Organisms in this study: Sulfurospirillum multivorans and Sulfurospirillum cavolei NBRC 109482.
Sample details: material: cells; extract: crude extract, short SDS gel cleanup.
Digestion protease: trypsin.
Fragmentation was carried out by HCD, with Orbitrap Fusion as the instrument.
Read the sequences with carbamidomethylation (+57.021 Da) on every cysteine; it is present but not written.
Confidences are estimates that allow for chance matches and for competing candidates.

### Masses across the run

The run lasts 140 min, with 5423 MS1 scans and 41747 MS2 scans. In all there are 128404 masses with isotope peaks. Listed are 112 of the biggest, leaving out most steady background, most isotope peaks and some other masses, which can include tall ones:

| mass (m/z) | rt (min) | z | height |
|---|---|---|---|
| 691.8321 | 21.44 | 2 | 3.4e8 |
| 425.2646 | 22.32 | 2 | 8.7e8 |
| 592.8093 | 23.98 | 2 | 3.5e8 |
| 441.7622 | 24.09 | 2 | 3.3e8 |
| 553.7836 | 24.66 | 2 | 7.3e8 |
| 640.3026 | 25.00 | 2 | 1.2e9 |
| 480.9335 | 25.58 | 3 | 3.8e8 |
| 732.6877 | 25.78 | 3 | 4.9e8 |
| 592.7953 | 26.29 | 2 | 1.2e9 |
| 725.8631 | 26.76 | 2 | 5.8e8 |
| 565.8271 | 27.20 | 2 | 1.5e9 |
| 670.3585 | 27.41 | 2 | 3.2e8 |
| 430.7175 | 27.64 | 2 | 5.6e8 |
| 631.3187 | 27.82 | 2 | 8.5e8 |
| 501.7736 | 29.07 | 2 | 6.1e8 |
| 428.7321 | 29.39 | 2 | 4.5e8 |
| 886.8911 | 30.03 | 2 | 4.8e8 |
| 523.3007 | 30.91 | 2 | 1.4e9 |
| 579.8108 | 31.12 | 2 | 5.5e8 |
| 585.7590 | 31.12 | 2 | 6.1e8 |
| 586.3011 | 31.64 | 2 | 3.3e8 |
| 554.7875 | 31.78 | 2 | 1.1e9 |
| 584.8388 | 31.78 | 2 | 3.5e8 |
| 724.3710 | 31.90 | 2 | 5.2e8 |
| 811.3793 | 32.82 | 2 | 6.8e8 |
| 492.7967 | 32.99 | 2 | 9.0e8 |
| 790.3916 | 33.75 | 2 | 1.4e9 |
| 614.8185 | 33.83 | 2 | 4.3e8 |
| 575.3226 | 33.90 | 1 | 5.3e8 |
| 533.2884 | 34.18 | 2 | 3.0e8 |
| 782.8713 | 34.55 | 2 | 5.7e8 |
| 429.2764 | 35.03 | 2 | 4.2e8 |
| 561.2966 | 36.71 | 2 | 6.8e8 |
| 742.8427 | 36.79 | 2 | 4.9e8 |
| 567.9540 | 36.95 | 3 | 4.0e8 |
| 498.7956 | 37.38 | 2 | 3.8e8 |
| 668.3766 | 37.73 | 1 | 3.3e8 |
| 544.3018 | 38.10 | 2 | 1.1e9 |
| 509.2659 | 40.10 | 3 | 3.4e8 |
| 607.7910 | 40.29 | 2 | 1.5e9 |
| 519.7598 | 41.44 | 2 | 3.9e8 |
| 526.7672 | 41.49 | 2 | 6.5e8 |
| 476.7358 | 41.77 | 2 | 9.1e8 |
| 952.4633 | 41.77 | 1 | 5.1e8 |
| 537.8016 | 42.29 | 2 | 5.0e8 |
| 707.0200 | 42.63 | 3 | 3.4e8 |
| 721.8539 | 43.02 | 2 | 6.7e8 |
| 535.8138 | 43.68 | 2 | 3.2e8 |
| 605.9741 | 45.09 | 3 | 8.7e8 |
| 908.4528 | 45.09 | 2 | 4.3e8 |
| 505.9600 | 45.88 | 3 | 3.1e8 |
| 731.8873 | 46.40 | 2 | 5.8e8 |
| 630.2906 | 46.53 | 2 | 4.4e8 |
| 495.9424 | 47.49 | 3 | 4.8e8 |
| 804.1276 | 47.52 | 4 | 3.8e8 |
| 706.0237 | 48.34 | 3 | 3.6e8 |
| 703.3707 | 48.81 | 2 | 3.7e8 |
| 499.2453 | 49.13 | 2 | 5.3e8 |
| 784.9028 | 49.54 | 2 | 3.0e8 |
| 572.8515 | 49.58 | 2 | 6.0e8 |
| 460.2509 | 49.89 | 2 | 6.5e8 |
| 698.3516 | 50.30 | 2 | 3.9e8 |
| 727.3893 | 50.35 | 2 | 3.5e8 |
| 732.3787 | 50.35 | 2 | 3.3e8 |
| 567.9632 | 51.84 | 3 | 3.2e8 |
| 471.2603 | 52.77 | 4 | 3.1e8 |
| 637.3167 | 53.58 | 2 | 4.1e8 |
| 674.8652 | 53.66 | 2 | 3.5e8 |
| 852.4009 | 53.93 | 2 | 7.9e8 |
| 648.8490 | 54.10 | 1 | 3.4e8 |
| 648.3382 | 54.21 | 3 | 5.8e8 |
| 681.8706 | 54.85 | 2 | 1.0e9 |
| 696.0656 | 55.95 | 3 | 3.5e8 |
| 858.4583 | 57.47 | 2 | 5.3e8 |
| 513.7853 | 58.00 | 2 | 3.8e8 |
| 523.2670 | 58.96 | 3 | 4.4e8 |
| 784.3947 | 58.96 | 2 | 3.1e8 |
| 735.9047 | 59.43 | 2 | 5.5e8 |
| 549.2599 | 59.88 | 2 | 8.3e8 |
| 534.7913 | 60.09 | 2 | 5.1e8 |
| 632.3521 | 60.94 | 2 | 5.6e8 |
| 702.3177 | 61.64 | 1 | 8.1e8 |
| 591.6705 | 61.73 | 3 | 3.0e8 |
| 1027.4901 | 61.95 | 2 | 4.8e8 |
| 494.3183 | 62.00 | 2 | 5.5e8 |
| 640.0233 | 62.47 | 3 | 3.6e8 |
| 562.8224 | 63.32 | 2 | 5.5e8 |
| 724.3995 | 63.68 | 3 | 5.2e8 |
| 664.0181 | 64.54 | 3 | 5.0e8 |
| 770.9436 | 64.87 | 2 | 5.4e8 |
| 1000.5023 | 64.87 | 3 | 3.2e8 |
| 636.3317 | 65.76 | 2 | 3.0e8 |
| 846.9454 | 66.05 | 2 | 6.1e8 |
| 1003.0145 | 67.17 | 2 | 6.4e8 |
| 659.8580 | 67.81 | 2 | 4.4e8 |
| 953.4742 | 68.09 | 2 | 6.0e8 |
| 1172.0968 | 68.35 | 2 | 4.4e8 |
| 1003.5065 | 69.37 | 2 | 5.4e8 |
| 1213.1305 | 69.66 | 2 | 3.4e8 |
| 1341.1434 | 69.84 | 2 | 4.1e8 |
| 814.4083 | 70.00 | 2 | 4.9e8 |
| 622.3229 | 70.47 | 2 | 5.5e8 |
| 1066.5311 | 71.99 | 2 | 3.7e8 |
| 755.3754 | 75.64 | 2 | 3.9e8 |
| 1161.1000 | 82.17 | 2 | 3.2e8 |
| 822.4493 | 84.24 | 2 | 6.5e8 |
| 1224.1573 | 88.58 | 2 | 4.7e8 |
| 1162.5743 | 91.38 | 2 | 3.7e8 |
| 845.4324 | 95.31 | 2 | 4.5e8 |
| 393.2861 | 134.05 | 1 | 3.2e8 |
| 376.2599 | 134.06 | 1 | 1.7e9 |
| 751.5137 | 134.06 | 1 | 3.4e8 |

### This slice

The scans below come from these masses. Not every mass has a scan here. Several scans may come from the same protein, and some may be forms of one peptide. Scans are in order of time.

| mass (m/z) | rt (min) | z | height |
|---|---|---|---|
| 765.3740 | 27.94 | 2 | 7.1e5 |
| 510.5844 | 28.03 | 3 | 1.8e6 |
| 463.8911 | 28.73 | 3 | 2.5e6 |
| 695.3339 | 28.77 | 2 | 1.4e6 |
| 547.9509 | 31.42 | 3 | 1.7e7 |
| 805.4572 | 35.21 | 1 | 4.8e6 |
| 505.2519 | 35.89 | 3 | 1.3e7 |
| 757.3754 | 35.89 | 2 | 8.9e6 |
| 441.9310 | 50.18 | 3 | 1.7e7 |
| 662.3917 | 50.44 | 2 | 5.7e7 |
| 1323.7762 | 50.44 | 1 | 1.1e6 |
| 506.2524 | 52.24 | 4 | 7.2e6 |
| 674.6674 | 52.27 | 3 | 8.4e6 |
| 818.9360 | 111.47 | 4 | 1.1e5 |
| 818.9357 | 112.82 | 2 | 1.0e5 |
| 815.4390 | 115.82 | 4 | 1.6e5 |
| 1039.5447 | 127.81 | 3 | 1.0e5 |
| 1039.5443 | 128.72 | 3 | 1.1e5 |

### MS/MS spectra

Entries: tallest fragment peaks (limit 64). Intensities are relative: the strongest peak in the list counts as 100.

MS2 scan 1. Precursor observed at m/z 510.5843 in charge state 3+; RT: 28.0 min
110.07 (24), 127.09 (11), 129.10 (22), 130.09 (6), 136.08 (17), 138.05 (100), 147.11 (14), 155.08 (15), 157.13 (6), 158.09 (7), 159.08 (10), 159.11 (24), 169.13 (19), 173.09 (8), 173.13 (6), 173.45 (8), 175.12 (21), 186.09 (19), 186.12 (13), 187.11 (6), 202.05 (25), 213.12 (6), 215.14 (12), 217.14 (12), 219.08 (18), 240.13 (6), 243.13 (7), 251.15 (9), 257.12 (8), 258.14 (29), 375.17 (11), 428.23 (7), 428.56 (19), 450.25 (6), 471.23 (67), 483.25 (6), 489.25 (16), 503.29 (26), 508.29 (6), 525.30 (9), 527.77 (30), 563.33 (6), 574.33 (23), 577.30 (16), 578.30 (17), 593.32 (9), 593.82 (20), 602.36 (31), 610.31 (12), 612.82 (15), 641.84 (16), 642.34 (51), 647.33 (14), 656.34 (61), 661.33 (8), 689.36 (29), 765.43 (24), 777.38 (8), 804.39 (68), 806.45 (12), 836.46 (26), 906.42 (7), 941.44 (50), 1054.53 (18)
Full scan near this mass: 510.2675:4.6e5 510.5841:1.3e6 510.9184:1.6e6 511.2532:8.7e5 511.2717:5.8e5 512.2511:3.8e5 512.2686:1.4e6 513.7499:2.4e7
Possible identities:
* AM[Oxidation]SAVLHDDASQIR	very high
Source protein: Aminotransferase (SMUL_2665, A0AA86ANF0)
Peak annotations: 110.07 is Imm-H, 155.08 is b(2)-64, 158.09 is y(1)-17, 175.12 is y(1), 219.08 is b(2), 240.13 is internal-SAV-18, 258.14 is internal-SAV, 471.23 is y(8)^2+, 489.25 is precursor-64^3+, 503.29 is y(4), 525.30 is b(6)-64, 527.77 is y(9)^2+, 574.33 is y(5), 577.30 is y(10)^2+, 612.82 is y(11)^2+, 647.33 is y(12)-18^2+, 656.34 is y(12)^2+, 689.36 is y(6), 804.39 is y(7), 941.44 is y(8), 1054.53 is y(9)
Probable second peptide in the scan: ANAYVNTLR, 2+, precursor 511.28. Ions: 186.09 is b(2), 257.12 is b(3), 602.36 is y(5), 765.43 is y(6), 836.46 is y(7)

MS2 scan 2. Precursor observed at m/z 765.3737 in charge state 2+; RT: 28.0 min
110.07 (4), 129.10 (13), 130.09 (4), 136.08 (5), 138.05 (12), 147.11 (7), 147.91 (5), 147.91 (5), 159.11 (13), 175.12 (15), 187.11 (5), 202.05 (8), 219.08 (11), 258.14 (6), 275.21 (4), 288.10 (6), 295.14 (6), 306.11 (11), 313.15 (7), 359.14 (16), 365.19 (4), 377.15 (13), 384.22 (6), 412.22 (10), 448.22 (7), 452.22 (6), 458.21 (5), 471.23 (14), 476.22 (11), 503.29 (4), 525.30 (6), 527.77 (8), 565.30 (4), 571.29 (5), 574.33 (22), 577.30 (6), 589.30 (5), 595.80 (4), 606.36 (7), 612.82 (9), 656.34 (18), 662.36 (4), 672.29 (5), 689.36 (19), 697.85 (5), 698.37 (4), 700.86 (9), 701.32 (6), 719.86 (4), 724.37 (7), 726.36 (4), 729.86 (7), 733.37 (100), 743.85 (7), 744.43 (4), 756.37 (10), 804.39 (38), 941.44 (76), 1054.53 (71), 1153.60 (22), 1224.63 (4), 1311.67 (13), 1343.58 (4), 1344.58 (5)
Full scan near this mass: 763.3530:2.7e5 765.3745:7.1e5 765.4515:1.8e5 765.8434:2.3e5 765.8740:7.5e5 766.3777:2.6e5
The same neutral mass as scan 1, in a different charge state and at about the same time. Recurring here: that scan's y(7), y(8), y(8)^2+, y(9), y(9)^2+, y(10)^2+, y(11)^2+ and y(12)^2+.
Possible identities:
* AM[Oxidation]SAVLHDDASQIR	very high
Source protein: Aminotransferase (SMUL_2665, A0AA86ANF0)
Peak annotations: 110.07 is Imm-H, 175.12 is y(1), 219.08 is b(2), 258.14 is internal-SAV, 288.10 is b(3)-18, 306.11 is b(3), 313.15 is b(4)-64, 359.14 is b(4)-18, 377.15 is b(4), 412.22 is b(5)-64, 448.22 is a(5), 458.21 is b(5)-18, 471.23 is y(8)^2+, 476.22 is b(5), 503.29 is y(4), 525.30 is b(6)-64, 527.77 is y(9)^2+, 571.29 is b(6)-18, 574.33 is y(5), 577.30 is y(10)^2+, 589.30 is b(6), 612.82 is y(11)^2+, 656.34 is y(12)^2+, 662.36 is b(7)-64, 689.36 is y(6), 697.85 is y(13)-64^2+, 698.37 is a(7), 726.36 is b(7), 729.86 is y(13)^2+, 733.37 is precursor-64^2+, 756.37 is precursor-18^2+, 804.39 is y(7), 941.44 is y(8), 1054.53 is y(9), 1153.60 is y(10), 1224.63 is y(11), 1311.67 is y(12)

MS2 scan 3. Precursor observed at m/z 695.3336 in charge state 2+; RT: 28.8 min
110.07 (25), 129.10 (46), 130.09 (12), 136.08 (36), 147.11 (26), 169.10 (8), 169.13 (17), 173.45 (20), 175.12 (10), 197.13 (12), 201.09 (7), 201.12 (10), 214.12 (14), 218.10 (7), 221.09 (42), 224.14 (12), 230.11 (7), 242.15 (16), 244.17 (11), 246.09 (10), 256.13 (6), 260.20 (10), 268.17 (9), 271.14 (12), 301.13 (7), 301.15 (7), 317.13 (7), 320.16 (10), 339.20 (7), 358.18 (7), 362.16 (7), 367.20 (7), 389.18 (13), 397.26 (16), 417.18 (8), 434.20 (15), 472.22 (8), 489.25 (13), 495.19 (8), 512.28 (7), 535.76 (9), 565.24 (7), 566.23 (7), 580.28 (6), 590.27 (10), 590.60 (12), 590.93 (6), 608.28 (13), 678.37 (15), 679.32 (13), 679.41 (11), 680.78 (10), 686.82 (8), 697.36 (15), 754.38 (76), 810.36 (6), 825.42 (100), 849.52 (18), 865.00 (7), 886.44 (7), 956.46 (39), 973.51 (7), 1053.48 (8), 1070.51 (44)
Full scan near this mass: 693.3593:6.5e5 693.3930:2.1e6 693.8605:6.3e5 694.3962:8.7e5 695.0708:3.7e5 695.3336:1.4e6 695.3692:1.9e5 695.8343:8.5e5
Possible identities:
* YGVNMAGGQDHIK	very high
Source protein: Aminotransferase (SMUL_2665, A0AA86ANF0)
Peak annotations: 110.07 is Imm-H, 129.10 is y(1)-18, 130.09 is y(1)-17, 136.08 is Imm-Y, 147.11 is y(1), 214.12 is internal-VN, 218.10 is internal-NM-28, 221.09 is b(2), 246.09 is internal-NM, 260.20 is y(2), 271.14 is internal-GVN, 317.13 is internal-NMA, 320.16 is b(3), 397.26 is y(3), 417.18 is b(4)-17, 434.20 is b(4), 512.28 is y(4), 535.76 is y(10)^2+, 565.24 is b(5), 686.82 is precursor-17^2+, 697.36 is y(6), 754.38 is y(7), 825.42 is y(8), 956.46 is y(9), 1053.48 is y(10)-17, 1070.51 is y(10)

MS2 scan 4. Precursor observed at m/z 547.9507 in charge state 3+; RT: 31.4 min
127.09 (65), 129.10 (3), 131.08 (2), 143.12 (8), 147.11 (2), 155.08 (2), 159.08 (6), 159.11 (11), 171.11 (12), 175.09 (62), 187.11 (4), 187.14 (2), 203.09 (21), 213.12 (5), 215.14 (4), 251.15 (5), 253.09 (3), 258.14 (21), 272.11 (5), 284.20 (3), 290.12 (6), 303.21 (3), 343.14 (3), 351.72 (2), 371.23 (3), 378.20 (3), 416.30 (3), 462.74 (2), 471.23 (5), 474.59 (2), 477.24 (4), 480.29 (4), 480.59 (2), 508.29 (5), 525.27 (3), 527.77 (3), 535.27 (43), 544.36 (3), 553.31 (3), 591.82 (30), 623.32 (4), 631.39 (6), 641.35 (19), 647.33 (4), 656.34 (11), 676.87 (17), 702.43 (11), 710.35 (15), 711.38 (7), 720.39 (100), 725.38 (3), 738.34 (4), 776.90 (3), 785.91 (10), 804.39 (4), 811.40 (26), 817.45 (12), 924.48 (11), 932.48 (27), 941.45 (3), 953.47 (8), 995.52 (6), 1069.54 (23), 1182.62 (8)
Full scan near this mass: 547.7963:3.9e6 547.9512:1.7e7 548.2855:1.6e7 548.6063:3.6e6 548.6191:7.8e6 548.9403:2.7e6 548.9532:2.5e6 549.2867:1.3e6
Possible identities:
* AMSAVLHDDASQIRK	very high
Source protein: Aminotransferase (SMUL_2665, A0AA86ANF0)
Peak annotations: 129.10 is y(1)-18, 131.08 is internal-SA-28, 143.12 is internal-AV-28, 147.11 is y(1), 159.08 is internal-SA, 171.11 is internal-AV, 175.09 is a(2), 203.09 is b(2), 251.15 is internal-LH, 253.09 is internal-HD, 258.14 is internal-SAV, 272.11 is b(3)-18, 284.20 is internal-AVL, 290.12 is b(3), 303.21 is y(2), 343.14 is b(4)-18, 351.72 is y(6)^2+, 371.23 is internal-SAVL, 416.30 is y(3), 480.59 is y(13)^3+, 535.27 is y(9)^2+, 544.36 is y(4), 591.82 is y(10)^2+, 631.39 is y(5), 641.35 is y(11)^2+, 676.87 is y(12)^2+, 702.43 is y(6), 711.38 is y(13)-18^2+, 720.39 is y(13)^2+, 776.90 is y(14)-18^2+, 785.91 is y(14)^2+, 817.45 is y(7), 932.48 is y(8), 1069.54 is y(9), 1182.62 is y(10)

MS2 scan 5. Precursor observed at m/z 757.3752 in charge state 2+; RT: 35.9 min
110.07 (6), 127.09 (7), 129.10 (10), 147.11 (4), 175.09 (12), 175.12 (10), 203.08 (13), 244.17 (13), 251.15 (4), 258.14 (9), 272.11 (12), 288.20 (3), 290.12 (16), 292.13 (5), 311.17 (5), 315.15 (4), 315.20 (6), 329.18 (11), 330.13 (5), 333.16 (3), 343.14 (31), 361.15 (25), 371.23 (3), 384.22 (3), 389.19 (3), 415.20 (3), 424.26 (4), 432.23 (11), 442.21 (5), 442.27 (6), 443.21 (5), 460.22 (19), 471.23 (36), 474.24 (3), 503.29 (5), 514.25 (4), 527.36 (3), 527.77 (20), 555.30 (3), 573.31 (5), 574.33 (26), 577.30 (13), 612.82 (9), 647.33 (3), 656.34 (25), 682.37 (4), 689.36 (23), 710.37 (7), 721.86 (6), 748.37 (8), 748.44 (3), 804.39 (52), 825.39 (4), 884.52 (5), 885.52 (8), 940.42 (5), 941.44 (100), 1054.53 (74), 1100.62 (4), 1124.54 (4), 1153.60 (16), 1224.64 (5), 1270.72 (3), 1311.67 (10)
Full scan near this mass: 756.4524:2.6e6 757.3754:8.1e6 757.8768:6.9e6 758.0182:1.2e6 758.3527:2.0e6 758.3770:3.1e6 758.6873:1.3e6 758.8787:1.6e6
Relative to scan 1, the neutral mass is about 16.00 Da lighter. Shared peaks include scan 1's y(7), y(8), y(8)^2+, y(9), y(9)^2+, y(10)^2+, y(11)^2+ and y(12)^2+. Shifted by that mass: scan 1's b(2) to 203.08.
Possible identities:
* AMSAVLHDDASQIR	very high
Source protein: Aminotransferase (SMUL_2665, A0AA86ANF0)
Peak annotations: 110.07 is Imm-H, 175.09 is a(2), 175.12 is y(1), 203.08 is b(2), 251.15 is internal-LH, 258.14 is internal-SAV, 272.11 is b(3)-18, 288.20 is y(2), 290.12 is b(3), 311.17 is internal-SQI-18, 329.18 is internal-SQI, 333.16 is a(4), 343.14 is b(4)-18, 361.15 is b(4), 371.23 is internal-SAVL, 389.19 is internal-MSAV, 432.23 is a(5), 442.21 is b(5)-18, 460.22 is b(5), 471.23 is y(8)^2+, 503.29 is y(4), 527.77 is y(9)^2+, 555.30 is b(6)-18, 573.31 is b(6), 574.33 is y(5), 577.30 is y(10)^2+, 612.82 is y(11)^2+, 647.33 is y(12)-18^2+, 656.34 is y(12)^2+, 682.37 is a(7), 689.36 is y(6), 710.37 is b(7), 721.86 is y(13)^2+, 748.37 is precursor-18^2+, 804.39 is y(7), 825.39 is b(8), 940.42 is b(9), 941.44 is y(8), 1054.53 is y(9), 1153.60 is y(10), 1224.64 is y(11), 1311.67 is y(12)

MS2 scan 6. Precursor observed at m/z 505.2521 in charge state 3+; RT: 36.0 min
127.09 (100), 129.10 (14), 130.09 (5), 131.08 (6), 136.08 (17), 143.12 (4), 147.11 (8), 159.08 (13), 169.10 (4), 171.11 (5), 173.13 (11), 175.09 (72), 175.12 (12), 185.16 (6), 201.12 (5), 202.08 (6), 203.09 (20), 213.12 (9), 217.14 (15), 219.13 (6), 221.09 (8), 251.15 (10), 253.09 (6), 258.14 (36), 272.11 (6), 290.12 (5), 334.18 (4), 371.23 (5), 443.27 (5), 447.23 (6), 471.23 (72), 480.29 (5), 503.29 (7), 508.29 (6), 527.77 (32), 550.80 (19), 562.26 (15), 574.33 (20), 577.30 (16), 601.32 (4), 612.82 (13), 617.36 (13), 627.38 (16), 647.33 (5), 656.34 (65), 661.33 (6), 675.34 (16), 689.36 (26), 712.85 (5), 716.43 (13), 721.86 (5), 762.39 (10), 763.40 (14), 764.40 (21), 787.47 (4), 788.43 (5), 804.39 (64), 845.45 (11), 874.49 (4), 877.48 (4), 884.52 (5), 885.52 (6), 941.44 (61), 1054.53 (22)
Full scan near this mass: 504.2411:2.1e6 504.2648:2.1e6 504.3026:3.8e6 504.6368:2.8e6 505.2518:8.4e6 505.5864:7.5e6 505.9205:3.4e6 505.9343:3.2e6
The same neutral mass as scan 5, at another charge and at about the same time. The peaks in common include scan 5's y(8), y(8)^2+, y(9), y(9)^2+, y(10)^2+, y(11)^2+, y(12)^2+ and y(13)^2+.
Possible identities:
* AMSAVLHDDASQIR	very high
Source protein: Aminotransferase (SMUL_2665, A0AA86ANF0)
Peak annotations: 131.08 is internal-SA-28, 143.12 is internal-AV-28, 159.08 is internal-SA, 171.11 is internal-AV, 175.09 is a(2), 175.12 is y(1), 203.09 is b(2), 251.15 is internal-LH, 253.09 is internal-HD, 258.14 is internal-SAV, 272.11 is b(3)-18, 290.12 is b(3), 371.23 is internal-SAVL, 471.23 is y(8)^2+, 503.29 is y(4), 527.77 is y(9)^2+, 574.33 is y(5), 577.30 is y(10)^2+, 612.82 is y(11)^2+, 647.33 is y(12)-18^2+, 656.34 is y(12)^2+, 689.36 is y(6), 712.85 is y(13)-18^2+, 721.86 is y(13)^2+, 804.39 is y(7), 941.44 is y(8), 1054.53 is y(9)

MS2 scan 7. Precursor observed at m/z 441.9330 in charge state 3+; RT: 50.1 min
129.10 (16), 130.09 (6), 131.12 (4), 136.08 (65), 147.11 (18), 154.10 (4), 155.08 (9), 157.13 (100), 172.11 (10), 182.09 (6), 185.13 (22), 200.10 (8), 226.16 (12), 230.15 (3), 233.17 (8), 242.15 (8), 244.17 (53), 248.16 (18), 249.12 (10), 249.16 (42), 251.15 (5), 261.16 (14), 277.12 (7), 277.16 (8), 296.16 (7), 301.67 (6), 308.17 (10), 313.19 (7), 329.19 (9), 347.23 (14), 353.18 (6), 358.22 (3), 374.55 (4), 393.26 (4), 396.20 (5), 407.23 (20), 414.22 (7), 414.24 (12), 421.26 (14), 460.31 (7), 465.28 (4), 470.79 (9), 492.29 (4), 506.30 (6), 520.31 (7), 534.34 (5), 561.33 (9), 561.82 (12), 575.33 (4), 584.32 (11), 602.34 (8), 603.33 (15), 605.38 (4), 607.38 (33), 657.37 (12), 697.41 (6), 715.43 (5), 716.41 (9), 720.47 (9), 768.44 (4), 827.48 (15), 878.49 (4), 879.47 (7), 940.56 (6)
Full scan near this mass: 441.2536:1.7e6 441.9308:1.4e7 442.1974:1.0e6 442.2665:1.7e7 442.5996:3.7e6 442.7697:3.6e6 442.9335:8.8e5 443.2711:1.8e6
Possible identities:
* ALQALGLHIYPK	very high
Source protein: Aminotransferase (SMUL_2665, A0AA86ANF0)
Peak annotations: 129.10 is y(1)-18, 130.09 is y(1)-17, 136.08 is Imm-Y, 147.11 is y(1), 157.13 is a(2), 172.11 is internal-QA-28, 185.13 is b(2), 200.10 is internal-QA, 226.16 is y(2)-18, 242.15 is internal-LQ, 244.17 is y(2), 249.16 is internal-IY-28, 251.15 is internal-LH, 277.16 is internal-IY, 296.16 is b(3)-17, 308.17 is internal-GLH, 313.19 is b(3), 329.19 is y(5)^2+, 407.23 is y(3), 414.22 is internal-HIY, 414.24 is y(7)^2+, 421.26 is internal-LGLH, 470.79 is y(8)^2+, 506.30 is y(9)^2+, 520.31 is y(4), 561.82 is y(10)-17^2+, 657.37 is y(5), 827.48 is y(7), 940.56 is y(8)

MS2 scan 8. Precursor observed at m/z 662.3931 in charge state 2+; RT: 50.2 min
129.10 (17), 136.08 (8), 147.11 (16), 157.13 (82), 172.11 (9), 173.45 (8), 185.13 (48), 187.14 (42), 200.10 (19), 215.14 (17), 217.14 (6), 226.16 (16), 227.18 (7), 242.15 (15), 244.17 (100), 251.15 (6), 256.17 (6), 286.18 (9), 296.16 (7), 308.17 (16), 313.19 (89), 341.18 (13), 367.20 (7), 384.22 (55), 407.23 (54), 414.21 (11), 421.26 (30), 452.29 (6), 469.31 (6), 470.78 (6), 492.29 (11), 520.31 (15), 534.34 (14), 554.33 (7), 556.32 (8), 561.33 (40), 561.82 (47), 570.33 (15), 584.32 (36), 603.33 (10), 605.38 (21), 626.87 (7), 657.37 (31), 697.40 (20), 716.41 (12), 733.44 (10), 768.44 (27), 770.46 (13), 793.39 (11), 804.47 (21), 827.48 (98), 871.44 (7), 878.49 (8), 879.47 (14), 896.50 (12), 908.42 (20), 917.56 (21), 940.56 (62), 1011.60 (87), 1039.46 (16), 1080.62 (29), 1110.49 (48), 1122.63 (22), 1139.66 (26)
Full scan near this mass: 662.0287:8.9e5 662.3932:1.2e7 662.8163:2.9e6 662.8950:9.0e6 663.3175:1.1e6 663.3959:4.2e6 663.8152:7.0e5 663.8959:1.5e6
The same neutral mass as scan 7, at another charge and at about the same time. Shared peaks include scan 7's y(1), y(2), y(3), y(4), y(5), y(7), y(8) and y(8)^2+.
Possible identities:
* ALQALGLHIYPK	very high
Source protein: Aminotransferase (SMUL_2665, A0AA86ANF0)
Peak annotations: 129.10 is y(1)-18, 136.08 is Imm-Y, 147.11 is y(1), 157.13 is a(2), 172.11 is internal-QA-28, 185.13 is b(2), 200.10 is internal-QA, 226.16 is y(2)-18, 242.15 is internal-LQ, 244.17 is y(2), 251.15 is internal-LH, 296.16 is b(3)-17, 308.17 is internal-GLH, 313.19 is b(3), 367.20 is b(4)-17, 384.22 is b(4), 407.23 is y(3), 414.21 is internal-HIY, 421.26 is internal-LGLH, 470.78 is y(8)^2+, 520.31 is y(4), 554.33 is b(6), 561.82 is y(10)-17^2+, 570.33 is y(10)^2+, 626.87 is y(11)^2+, 657.37 is y(5), 770.46 is y(6), 804.47 is b(8), 827.48 is y(7), 917.56 is b(9), 940.56 is y(8), 1011.60 is y(9), 1080.62 is b(10), 1122.63 is y(10)-17, 1139.66 is y(10)
Probable second peptide in the scan: TIAMDMSEGLTR, 2+, precursor 662.82. Ions: 215.14 is b(2), 286.18 is b(3), 793.39 is y(7), 908.42 is y(8), 1039.46 is y(9), 1110.49 is y(10)

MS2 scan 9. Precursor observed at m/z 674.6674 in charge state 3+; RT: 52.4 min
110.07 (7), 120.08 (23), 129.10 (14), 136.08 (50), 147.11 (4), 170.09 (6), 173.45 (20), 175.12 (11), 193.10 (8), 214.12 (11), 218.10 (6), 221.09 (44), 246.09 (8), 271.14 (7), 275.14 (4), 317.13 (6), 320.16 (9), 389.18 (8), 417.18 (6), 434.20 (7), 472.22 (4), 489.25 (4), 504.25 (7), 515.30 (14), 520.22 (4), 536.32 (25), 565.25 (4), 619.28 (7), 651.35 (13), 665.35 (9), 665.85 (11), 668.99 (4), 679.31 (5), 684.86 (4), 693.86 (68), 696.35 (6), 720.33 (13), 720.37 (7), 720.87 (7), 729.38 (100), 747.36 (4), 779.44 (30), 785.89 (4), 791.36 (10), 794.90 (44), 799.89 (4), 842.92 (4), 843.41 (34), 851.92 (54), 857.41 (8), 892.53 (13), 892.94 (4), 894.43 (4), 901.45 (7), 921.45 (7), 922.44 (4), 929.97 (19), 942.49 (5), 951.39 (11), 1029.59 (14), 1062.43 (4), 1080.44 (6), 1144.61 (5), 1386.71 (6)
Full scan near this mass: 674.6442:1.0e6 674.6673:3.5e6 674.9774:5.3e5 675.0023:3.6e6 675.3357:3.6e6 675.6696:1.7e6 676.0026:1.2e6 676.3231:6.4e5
Against scan 3, this peptide measures about 632.33 Da heavier. Recurring here: scan 3's b(2), b(3), b(4) and b(5). Shifted by that mass: that scan's y(1) to 779.44 (y(6) here), y(2) to 892.53 (y(7) here), y(3) to 1029.59 (y(8) here), y(4) to 1144.61 (y(9) here), y(7) to 1386.71 (y(12) here).
Possible identities:
* YGVNMAGGQDHIKDTLFR	very high
Source protein: Aminotransferase (SMUL_2665, A0AA86ANF0)
Peak annotations: 110.07 is Imm-H, 120.08 is Imm-F, 136.08 is Imm-Y, 175.12 is y(1), 193.10 is a(2), 214.12 is internal-VN, 218.10 is internal-NM-28, 221.09 is b(2), 246.09 is internal-NM, 271.14 is internal-GVN, 317.13 is internal-NMA, 320.16 is b(3), 417.18 is b(4)-17, 434.20 is b(4), 515.30 is y(8)^2+, 536.32 is y(4), 565.25 is b(5), 651.35 is y(5), 665.35 is y(11)^2+, 665.85 is y(11)^2+ isotope, 668.99 is precursor-17^3+, 684.86 is y(12)-18^2+, 693.86 is y(12)^2+, 720.37 is y(13)-18^2+, 720.87 is y(13)-17^2+, 729.38 is y(13)^2+, 779.44 is y(6), 785.89 is y(14)-18^2+, 794.90 is y(14)^2+, 842.92 is y(15)-18^2+, 843.41 is y(15)-17^2+, 851.92 is y(15)^2+, 892.53 is y(7), 892.94 is y(16)-17^2+, 901.45 is y(16)^2+, 921.45 is y(17)-17^2+, 929.97 is y(17)^2+, 1029.59 is y(8), 1144.61 is y(9), 1386.71 is y(12)

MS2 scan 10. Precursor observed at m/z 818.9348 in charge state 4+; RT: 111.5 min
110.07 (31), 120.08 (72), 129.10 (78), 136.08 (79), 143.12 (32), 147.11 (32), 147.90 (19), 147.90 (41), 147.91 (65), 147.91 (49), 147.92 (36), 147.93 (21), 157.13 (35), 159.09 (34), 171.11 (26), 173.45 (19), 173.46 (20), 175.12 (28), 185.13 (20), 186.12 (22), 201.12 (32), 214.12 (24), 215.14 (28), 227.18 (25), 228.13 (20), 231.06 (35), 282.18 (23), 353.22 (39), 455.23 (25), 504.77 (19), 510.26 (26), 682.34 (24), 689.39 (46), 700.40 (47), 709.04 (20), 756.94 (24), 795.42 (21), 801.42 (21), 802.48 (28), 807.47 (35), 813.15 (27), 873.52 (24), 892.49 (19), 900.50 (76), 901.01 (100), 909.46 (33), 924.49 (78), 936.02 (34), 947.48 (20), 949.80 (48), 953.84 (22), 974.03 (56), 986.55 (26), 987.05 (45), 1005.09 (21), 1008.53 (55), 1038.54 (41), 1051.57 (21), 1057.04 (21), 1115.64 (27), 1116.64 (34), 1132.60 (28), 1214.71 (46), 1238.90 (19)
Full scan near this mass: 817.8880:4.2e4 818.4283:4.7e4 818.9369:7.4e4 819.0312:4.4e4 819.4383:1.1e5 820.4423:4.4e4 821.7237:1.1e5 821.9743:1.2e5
Possible identities:
* INHM[Oxidation]GLINVYETAWTLNAVELALSELGKR picked at isotope +1	moderate
* INH[Oxidation]MGLINVYETAWTLNAVELALSELGKR picked at isotope +1	very low
The peaks do not settle the modification site.
Source protein: Aminotransferase (SMUL_2665, A0AA86ANF0)
Peak annotations (top candidate): 110.07 is Imm-H, 136.08 is Imm-Y, 159.09 is Imm-W, 175.12 is y(1), 228.13 is b(2), 455.23 is b(8)^2+, 504.77 is b(9)^2+, 682.34 is b(6), 689.39 is y(6), 700.40 is y(13)^2+, 756.94 is y(14)^2+, 795.42 is b(7), 802.48 is y(7), 807.47 is y(15)^2+, 873.52 is y(8), 900.50 is y(16)^2+, 901.01 is y(16)^2+ isotope, 909.46 is b(8), 936.02 is y(17)^2+, 986.55 is y(18)^2+, 987.05 is y(18)^2+ isotope, 1008.53 is b(9), 1115.64 is y(10), 1116.64 is y(10) isotope, 1132.60 is y(20)^2+, 1214.71 is y(11)

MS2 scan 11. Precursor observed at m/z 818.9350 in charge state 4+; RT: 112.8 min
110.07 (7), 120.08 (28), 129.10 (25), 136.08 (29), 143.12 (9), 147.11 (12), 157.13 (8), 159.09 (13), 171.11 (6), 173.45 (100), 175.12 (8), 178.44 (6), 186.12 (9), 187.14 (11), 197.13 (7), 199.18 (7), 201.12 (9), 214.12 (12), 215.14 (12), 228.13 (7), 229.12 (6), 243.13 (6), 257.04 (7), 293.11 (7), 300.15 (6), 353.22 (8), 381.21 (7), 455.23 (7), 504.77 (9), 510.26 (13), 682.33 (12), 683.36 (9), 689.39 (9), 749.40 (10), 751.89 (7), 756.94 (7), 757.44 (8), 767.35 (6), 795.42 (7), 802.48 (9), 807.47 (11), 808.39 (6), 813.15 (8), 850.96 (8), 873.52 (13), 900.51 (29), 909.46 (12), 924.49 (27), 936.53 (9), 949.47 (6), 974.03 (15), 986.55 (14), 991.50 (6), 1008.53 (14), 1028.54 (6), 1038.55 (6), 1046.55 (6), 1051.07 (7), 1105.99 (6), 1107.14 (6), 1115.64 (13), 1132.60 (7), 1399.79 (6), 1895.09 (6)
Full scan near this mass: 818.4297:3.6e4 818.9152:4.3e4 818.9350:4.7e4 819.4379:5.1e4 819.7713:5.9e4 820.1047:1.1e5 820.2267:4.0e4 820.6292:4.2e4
Possible identities:
* INHM[Oxidation]GLINVYETAWTLNAVELALSELGKR picked at isotope +1	moderate
* INH[Oxidation]MGLINVYETAWTLNAVELALSELGKR picked at isotope +1	very low
The peaks do not settle the modification site.
Source protein: Aminotransferase (SMUL_2665, A0AA86ANF0)
Peak annotations (top candidate): 110.07 is Imm-H, 136.08 is Imm-Y, 159.09 is Imm-W, 175.12 is y(1), 228.13 is b(2), 300.15 is internal-AVE, 455.23 is b(8)^2+, 504.77 is b(9)^2+, 682.33 is b(6), 689.39 is y(6), 756.94 is y(14)^2+, 757.44 is y(14)^2+ isotope, 795.42 is b(7), 802.48 is y(7), 807.47 is y(15)^2+, 873.52 is y(8), 900.51 is y(16)^2+, 909.46 is b(8), 986.55 is y(18)^2+, 991.50 is b(9)-17, 1008.53 is b(9), 1051.07 is y(19)^2+, 1115.64 is y(10), 1132.60 is y(20)^2+, 1399.79 is y(13)

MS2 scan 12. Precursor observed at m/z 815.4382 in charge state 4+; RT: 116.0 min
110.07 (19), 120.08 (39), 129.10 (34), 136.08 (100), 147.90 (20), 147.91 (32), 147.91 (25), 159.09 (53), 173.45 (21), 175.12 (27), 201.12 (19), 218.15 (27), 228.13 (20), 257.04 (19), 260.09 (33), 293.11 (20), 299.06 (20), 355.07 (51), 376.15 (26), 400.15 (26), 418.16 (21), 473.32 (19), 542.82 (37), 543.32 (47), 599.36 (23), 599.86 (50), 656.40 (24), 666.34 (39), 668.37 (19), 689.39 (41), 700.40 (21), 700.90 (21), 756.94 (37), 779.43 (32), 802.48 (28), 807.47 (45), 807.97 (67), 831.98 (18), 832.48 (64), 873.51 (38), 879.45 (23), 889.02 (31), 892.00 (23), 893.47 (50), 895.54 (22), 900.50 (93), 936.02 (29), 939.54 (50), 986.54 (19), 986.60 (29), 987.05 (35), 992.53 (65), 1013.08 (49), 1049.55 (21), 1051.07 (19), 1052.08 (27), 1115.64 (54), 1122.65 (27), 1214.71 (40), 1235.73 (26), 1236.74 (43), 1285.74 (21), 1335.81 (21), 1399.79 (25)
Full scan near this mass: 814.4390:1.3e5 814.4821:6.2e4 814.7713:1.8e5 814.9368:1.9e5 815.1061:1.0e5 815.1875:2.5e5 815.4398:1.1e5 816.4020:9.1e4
Possible identities:
* INHMGLINVYETAWTLNAVELALSELGKR picked at isotope +3	very high
Source protein: Aminotransferase (SMUL_2665, A0AA86ANF0)
Peak annotations: 110.07 is Imm-H, 136.08 is Imm-Y, 159.09 is Imm-W, 175.12 is y(1), 201.12 is internal-LS, 228.13 is b(2), 293.11 is internal-YE, 473.32 is y(4), 666.34 is b(6), 689.39 is y(6), 700.40 is y(13)^2+, 700.90 is y(13)^2+ isotope, 756.94 is y(14)^2+, 779.43 is b(7), 802.48 is y(7), 807.47 is y(15)^2+, 807.97 is y(15)^2+ isotope, 873.51 is y(8), 892.00 is y(16)-17^2+, 893.47 is b(8), 900.50 is y(16)^2+, 936.02 is y(17)^2+, 986.54 is y(18)^2+, 986.60 is y(9), 987.05 is y(18)^2+ isotope, 992.53 is b(9), 1051.07 is y(19)^2+, 1115.64 is y(10), 1214.71 is y(11), 1285.74 is y(12), 1399.79 is y(13)

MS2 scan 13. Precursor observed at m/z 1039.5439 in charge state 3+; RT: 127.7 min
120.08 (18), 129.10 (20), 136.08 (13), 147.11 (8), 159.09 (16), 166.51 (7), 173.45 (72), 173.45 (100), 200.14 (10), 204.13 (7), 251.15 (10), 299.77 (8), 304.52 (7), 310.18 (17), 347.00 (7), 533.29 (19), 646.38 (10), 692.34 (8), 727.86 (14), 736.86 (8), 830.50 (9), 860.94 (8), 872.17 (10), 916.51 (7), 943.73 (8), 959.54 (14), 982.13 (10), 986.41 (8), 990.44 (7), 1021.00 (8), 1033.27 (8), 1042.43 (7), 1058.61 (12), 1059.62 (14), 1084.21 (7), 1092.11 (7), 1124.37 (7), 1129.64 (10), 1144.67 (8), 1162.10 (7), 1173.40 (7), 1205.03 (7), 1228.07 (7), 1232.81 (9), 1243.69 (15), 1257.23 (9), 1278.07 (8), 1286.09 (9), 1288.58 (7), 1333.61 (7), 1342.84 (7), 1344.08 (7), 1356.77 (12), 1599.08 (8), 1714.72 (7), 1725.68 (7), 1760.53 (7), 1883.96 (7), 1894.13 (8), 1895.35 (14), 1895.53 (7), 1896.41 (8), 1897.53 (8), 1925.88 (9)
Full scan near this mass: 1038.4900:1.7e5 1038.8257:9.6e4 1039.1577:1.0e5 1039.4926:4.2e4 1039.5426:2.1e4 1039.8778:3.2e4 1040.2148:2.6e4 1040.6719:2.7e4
Possible identities:
* INHM[Oxidation]GLINVYETAWTLNAVELALSELGK picked at isotope +1	moderate
* INH[Oxidation]MGLINVYETAWTLNAVELALSELGK picked at isotope +1	very low
The peaks do not settle the modification site.
Source protein: Aminotransferase (SMUL_2665, A0AA86ANF0)
Peak annotations (top candidate): 129.10 is y(1)-18, 136.08 is Imm-Y, 147.11 is y(1), 159.09 is Imm-W, 200.14 is a(2), 204.13 is y(2), 533.29 is y(5), 646.38 is y(6), 692.34 is b(12)-18^2+, 727.86 is b(13)-18^2+, 736.86 is b(13)^2+, 830.50 is y(8), 959.54 is y(9), 1021.00 is b(18)-17^2+, 1058.61 is y(10), 1059.62 is y(10) isotope, 1129.64 is y(11), 1243.69 is y(12), 1356.77 is y(13)

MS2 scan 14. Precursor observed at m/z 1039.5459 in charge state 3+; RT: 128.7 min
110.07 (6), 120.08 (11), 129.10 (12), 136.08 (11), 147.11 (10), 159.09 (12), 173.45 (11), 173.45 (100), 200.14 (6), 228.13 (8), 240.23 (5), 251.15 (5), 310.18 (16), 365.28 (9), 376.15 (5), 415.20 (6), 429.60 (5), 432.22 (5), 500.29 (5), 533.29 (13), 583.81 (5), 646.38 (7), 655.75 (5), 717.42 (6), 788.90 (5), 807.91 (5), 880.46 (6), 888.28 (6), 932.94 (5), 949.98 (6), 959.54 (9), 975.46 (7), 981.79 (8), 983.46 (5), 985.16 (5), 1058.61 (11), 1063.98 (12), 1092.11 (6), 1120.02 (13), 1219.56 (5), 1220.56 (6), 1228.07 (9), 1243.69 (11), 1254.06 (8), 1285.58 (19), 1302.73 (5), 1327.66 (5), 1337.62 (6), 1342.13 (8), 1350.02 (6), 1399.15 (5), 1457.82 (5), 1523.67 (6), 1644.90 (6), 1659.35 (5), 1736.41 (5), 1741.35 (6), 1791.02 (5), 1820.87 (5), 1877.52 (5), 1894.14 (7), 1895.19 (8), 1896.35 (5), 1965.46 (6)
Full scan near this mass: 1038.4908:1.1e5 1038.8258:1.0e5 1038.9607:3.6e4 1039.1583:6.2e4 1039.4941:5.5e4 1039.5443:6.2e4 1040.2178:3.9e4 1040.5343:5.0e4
Possible identities:
* INHM[Oxidation]GLINVYETAWTLNAVELALSELGK picked at isotope +1	low
* INHMGLINVYETAW[Oxidation]TLNAVELALSELGK picked at isotope +1	very low
* INH[Oxidation]MGLINVYETAWTLNAVELALSELGK picked at isotope +1	very low
The peaks do not settle the modification site.
Source protein: Aminotransferase (SMUL_2665, A0AA86ANF0)
Peak annotations (top candidate): 110.07 is Imm-H, 129.10 is y(1)-18, 136.08 is Imm-Y, 147.11 is y(1), 159.09 is Imm-W, 200.14 is a(2), 228.13 is b(2), 533.29 is y(5), 646.38 is y(6), 717.42 is y(7), 959.54 is y(9), 1058.61 is y(10), 1243.69 is y(12), 1457.82 is y(14)

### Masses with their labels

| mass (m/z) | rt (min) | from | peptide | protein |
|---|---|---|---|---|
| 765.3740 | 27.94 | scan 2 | AM[Oxidation]SAVLHDDASQIR | Aminotransferase (A0AA86ANF0) |
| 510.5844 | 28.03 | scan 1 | AM[Oxidation]SAVLHDDASQIR | Aminotransferase (A0AA86ANF0) |
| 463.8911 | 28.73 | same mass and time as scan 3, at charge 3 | YGVNMAGGQDHIK | Aminotransferase (A0AA86ANF0) |
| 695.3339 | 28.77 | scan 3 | YGVNMAGGQDHIK | Aminotransferase (A0AA86ANF0) |
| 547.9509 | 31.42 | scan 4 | AMSAVLHDDASQIRK | Aminotransferase (A0AA86ANF0) |
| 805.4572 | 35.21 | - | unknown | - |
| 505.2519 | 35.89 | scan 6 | AMSAVLHDDASQIR | Aminotransferase (A0AA86ANF0) |
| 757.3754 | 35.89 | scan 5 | AMSAVLHDDASQIR | Aminotransferase (A0AA86ANF0) |
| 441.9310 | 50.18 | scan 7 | ALQALGLHIYPK | Aminotransferase (A0AA86ANF0) |
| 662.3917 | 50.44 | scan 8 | ALQALGLHIYPK | Aminotransferase (A0AA86ANF0) |
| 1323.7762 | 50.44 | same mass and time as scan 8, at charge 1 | ALQALGLHIYPK | Aminotransferase (A0AA86ANF0) |
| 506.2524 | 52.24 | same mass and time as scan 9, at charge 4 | YGVNMAGGQDHIKDTLFR | Aminotransferase (A0AA86ANF0) |
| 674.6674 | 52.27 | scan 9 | YGVNMAGGQDHIKDTLFR | Aminotransferase (A0AA86ANF0) |
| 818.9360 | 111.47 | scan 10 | INHM[Oxidation]GLINVYETAWTLNAVELALSELGKR picked at isotope +1 (site uncertain) | Aminotransferase (A0AA86ANF0) |
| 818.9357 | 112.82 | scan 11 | INHM[Oxidation]GLINVYETAWTLNAVELALSELGKR picked at isotope +1 (site uncertain) | Aminotransferase (A0AA86ANF0) |
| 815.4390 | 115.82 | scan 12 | INHMGLINVYETAWTLNAVELALSELGKR picked at isotope +3 | Aminotransferase (A0AA86ANF0) |
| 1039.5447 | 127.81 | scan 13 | INHM[Oxidation]GLINVYETAWTLNAVELALSELGK picked at isotope +1 (site uncertain) | Aminotransferase (A0AA86ANF0) |
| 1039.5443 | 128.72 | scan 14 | INHM[Oxidation]GLINVYETAWTLNAVELALSELGK picked at isotope +1 (site uncertain) | Aminotransferase (A0AA86ANF0) |

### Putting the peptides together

- Scans 1, 2, 3, 4, 5, 6, 7, 8, 9, 10, 11, 12, 13 and 14: 7 peptides of Aminotransferase (SMUL_2665, A0AA86ANF0). These scans cover residues 270-281, 286-300 and 306-352 of its 369 residues.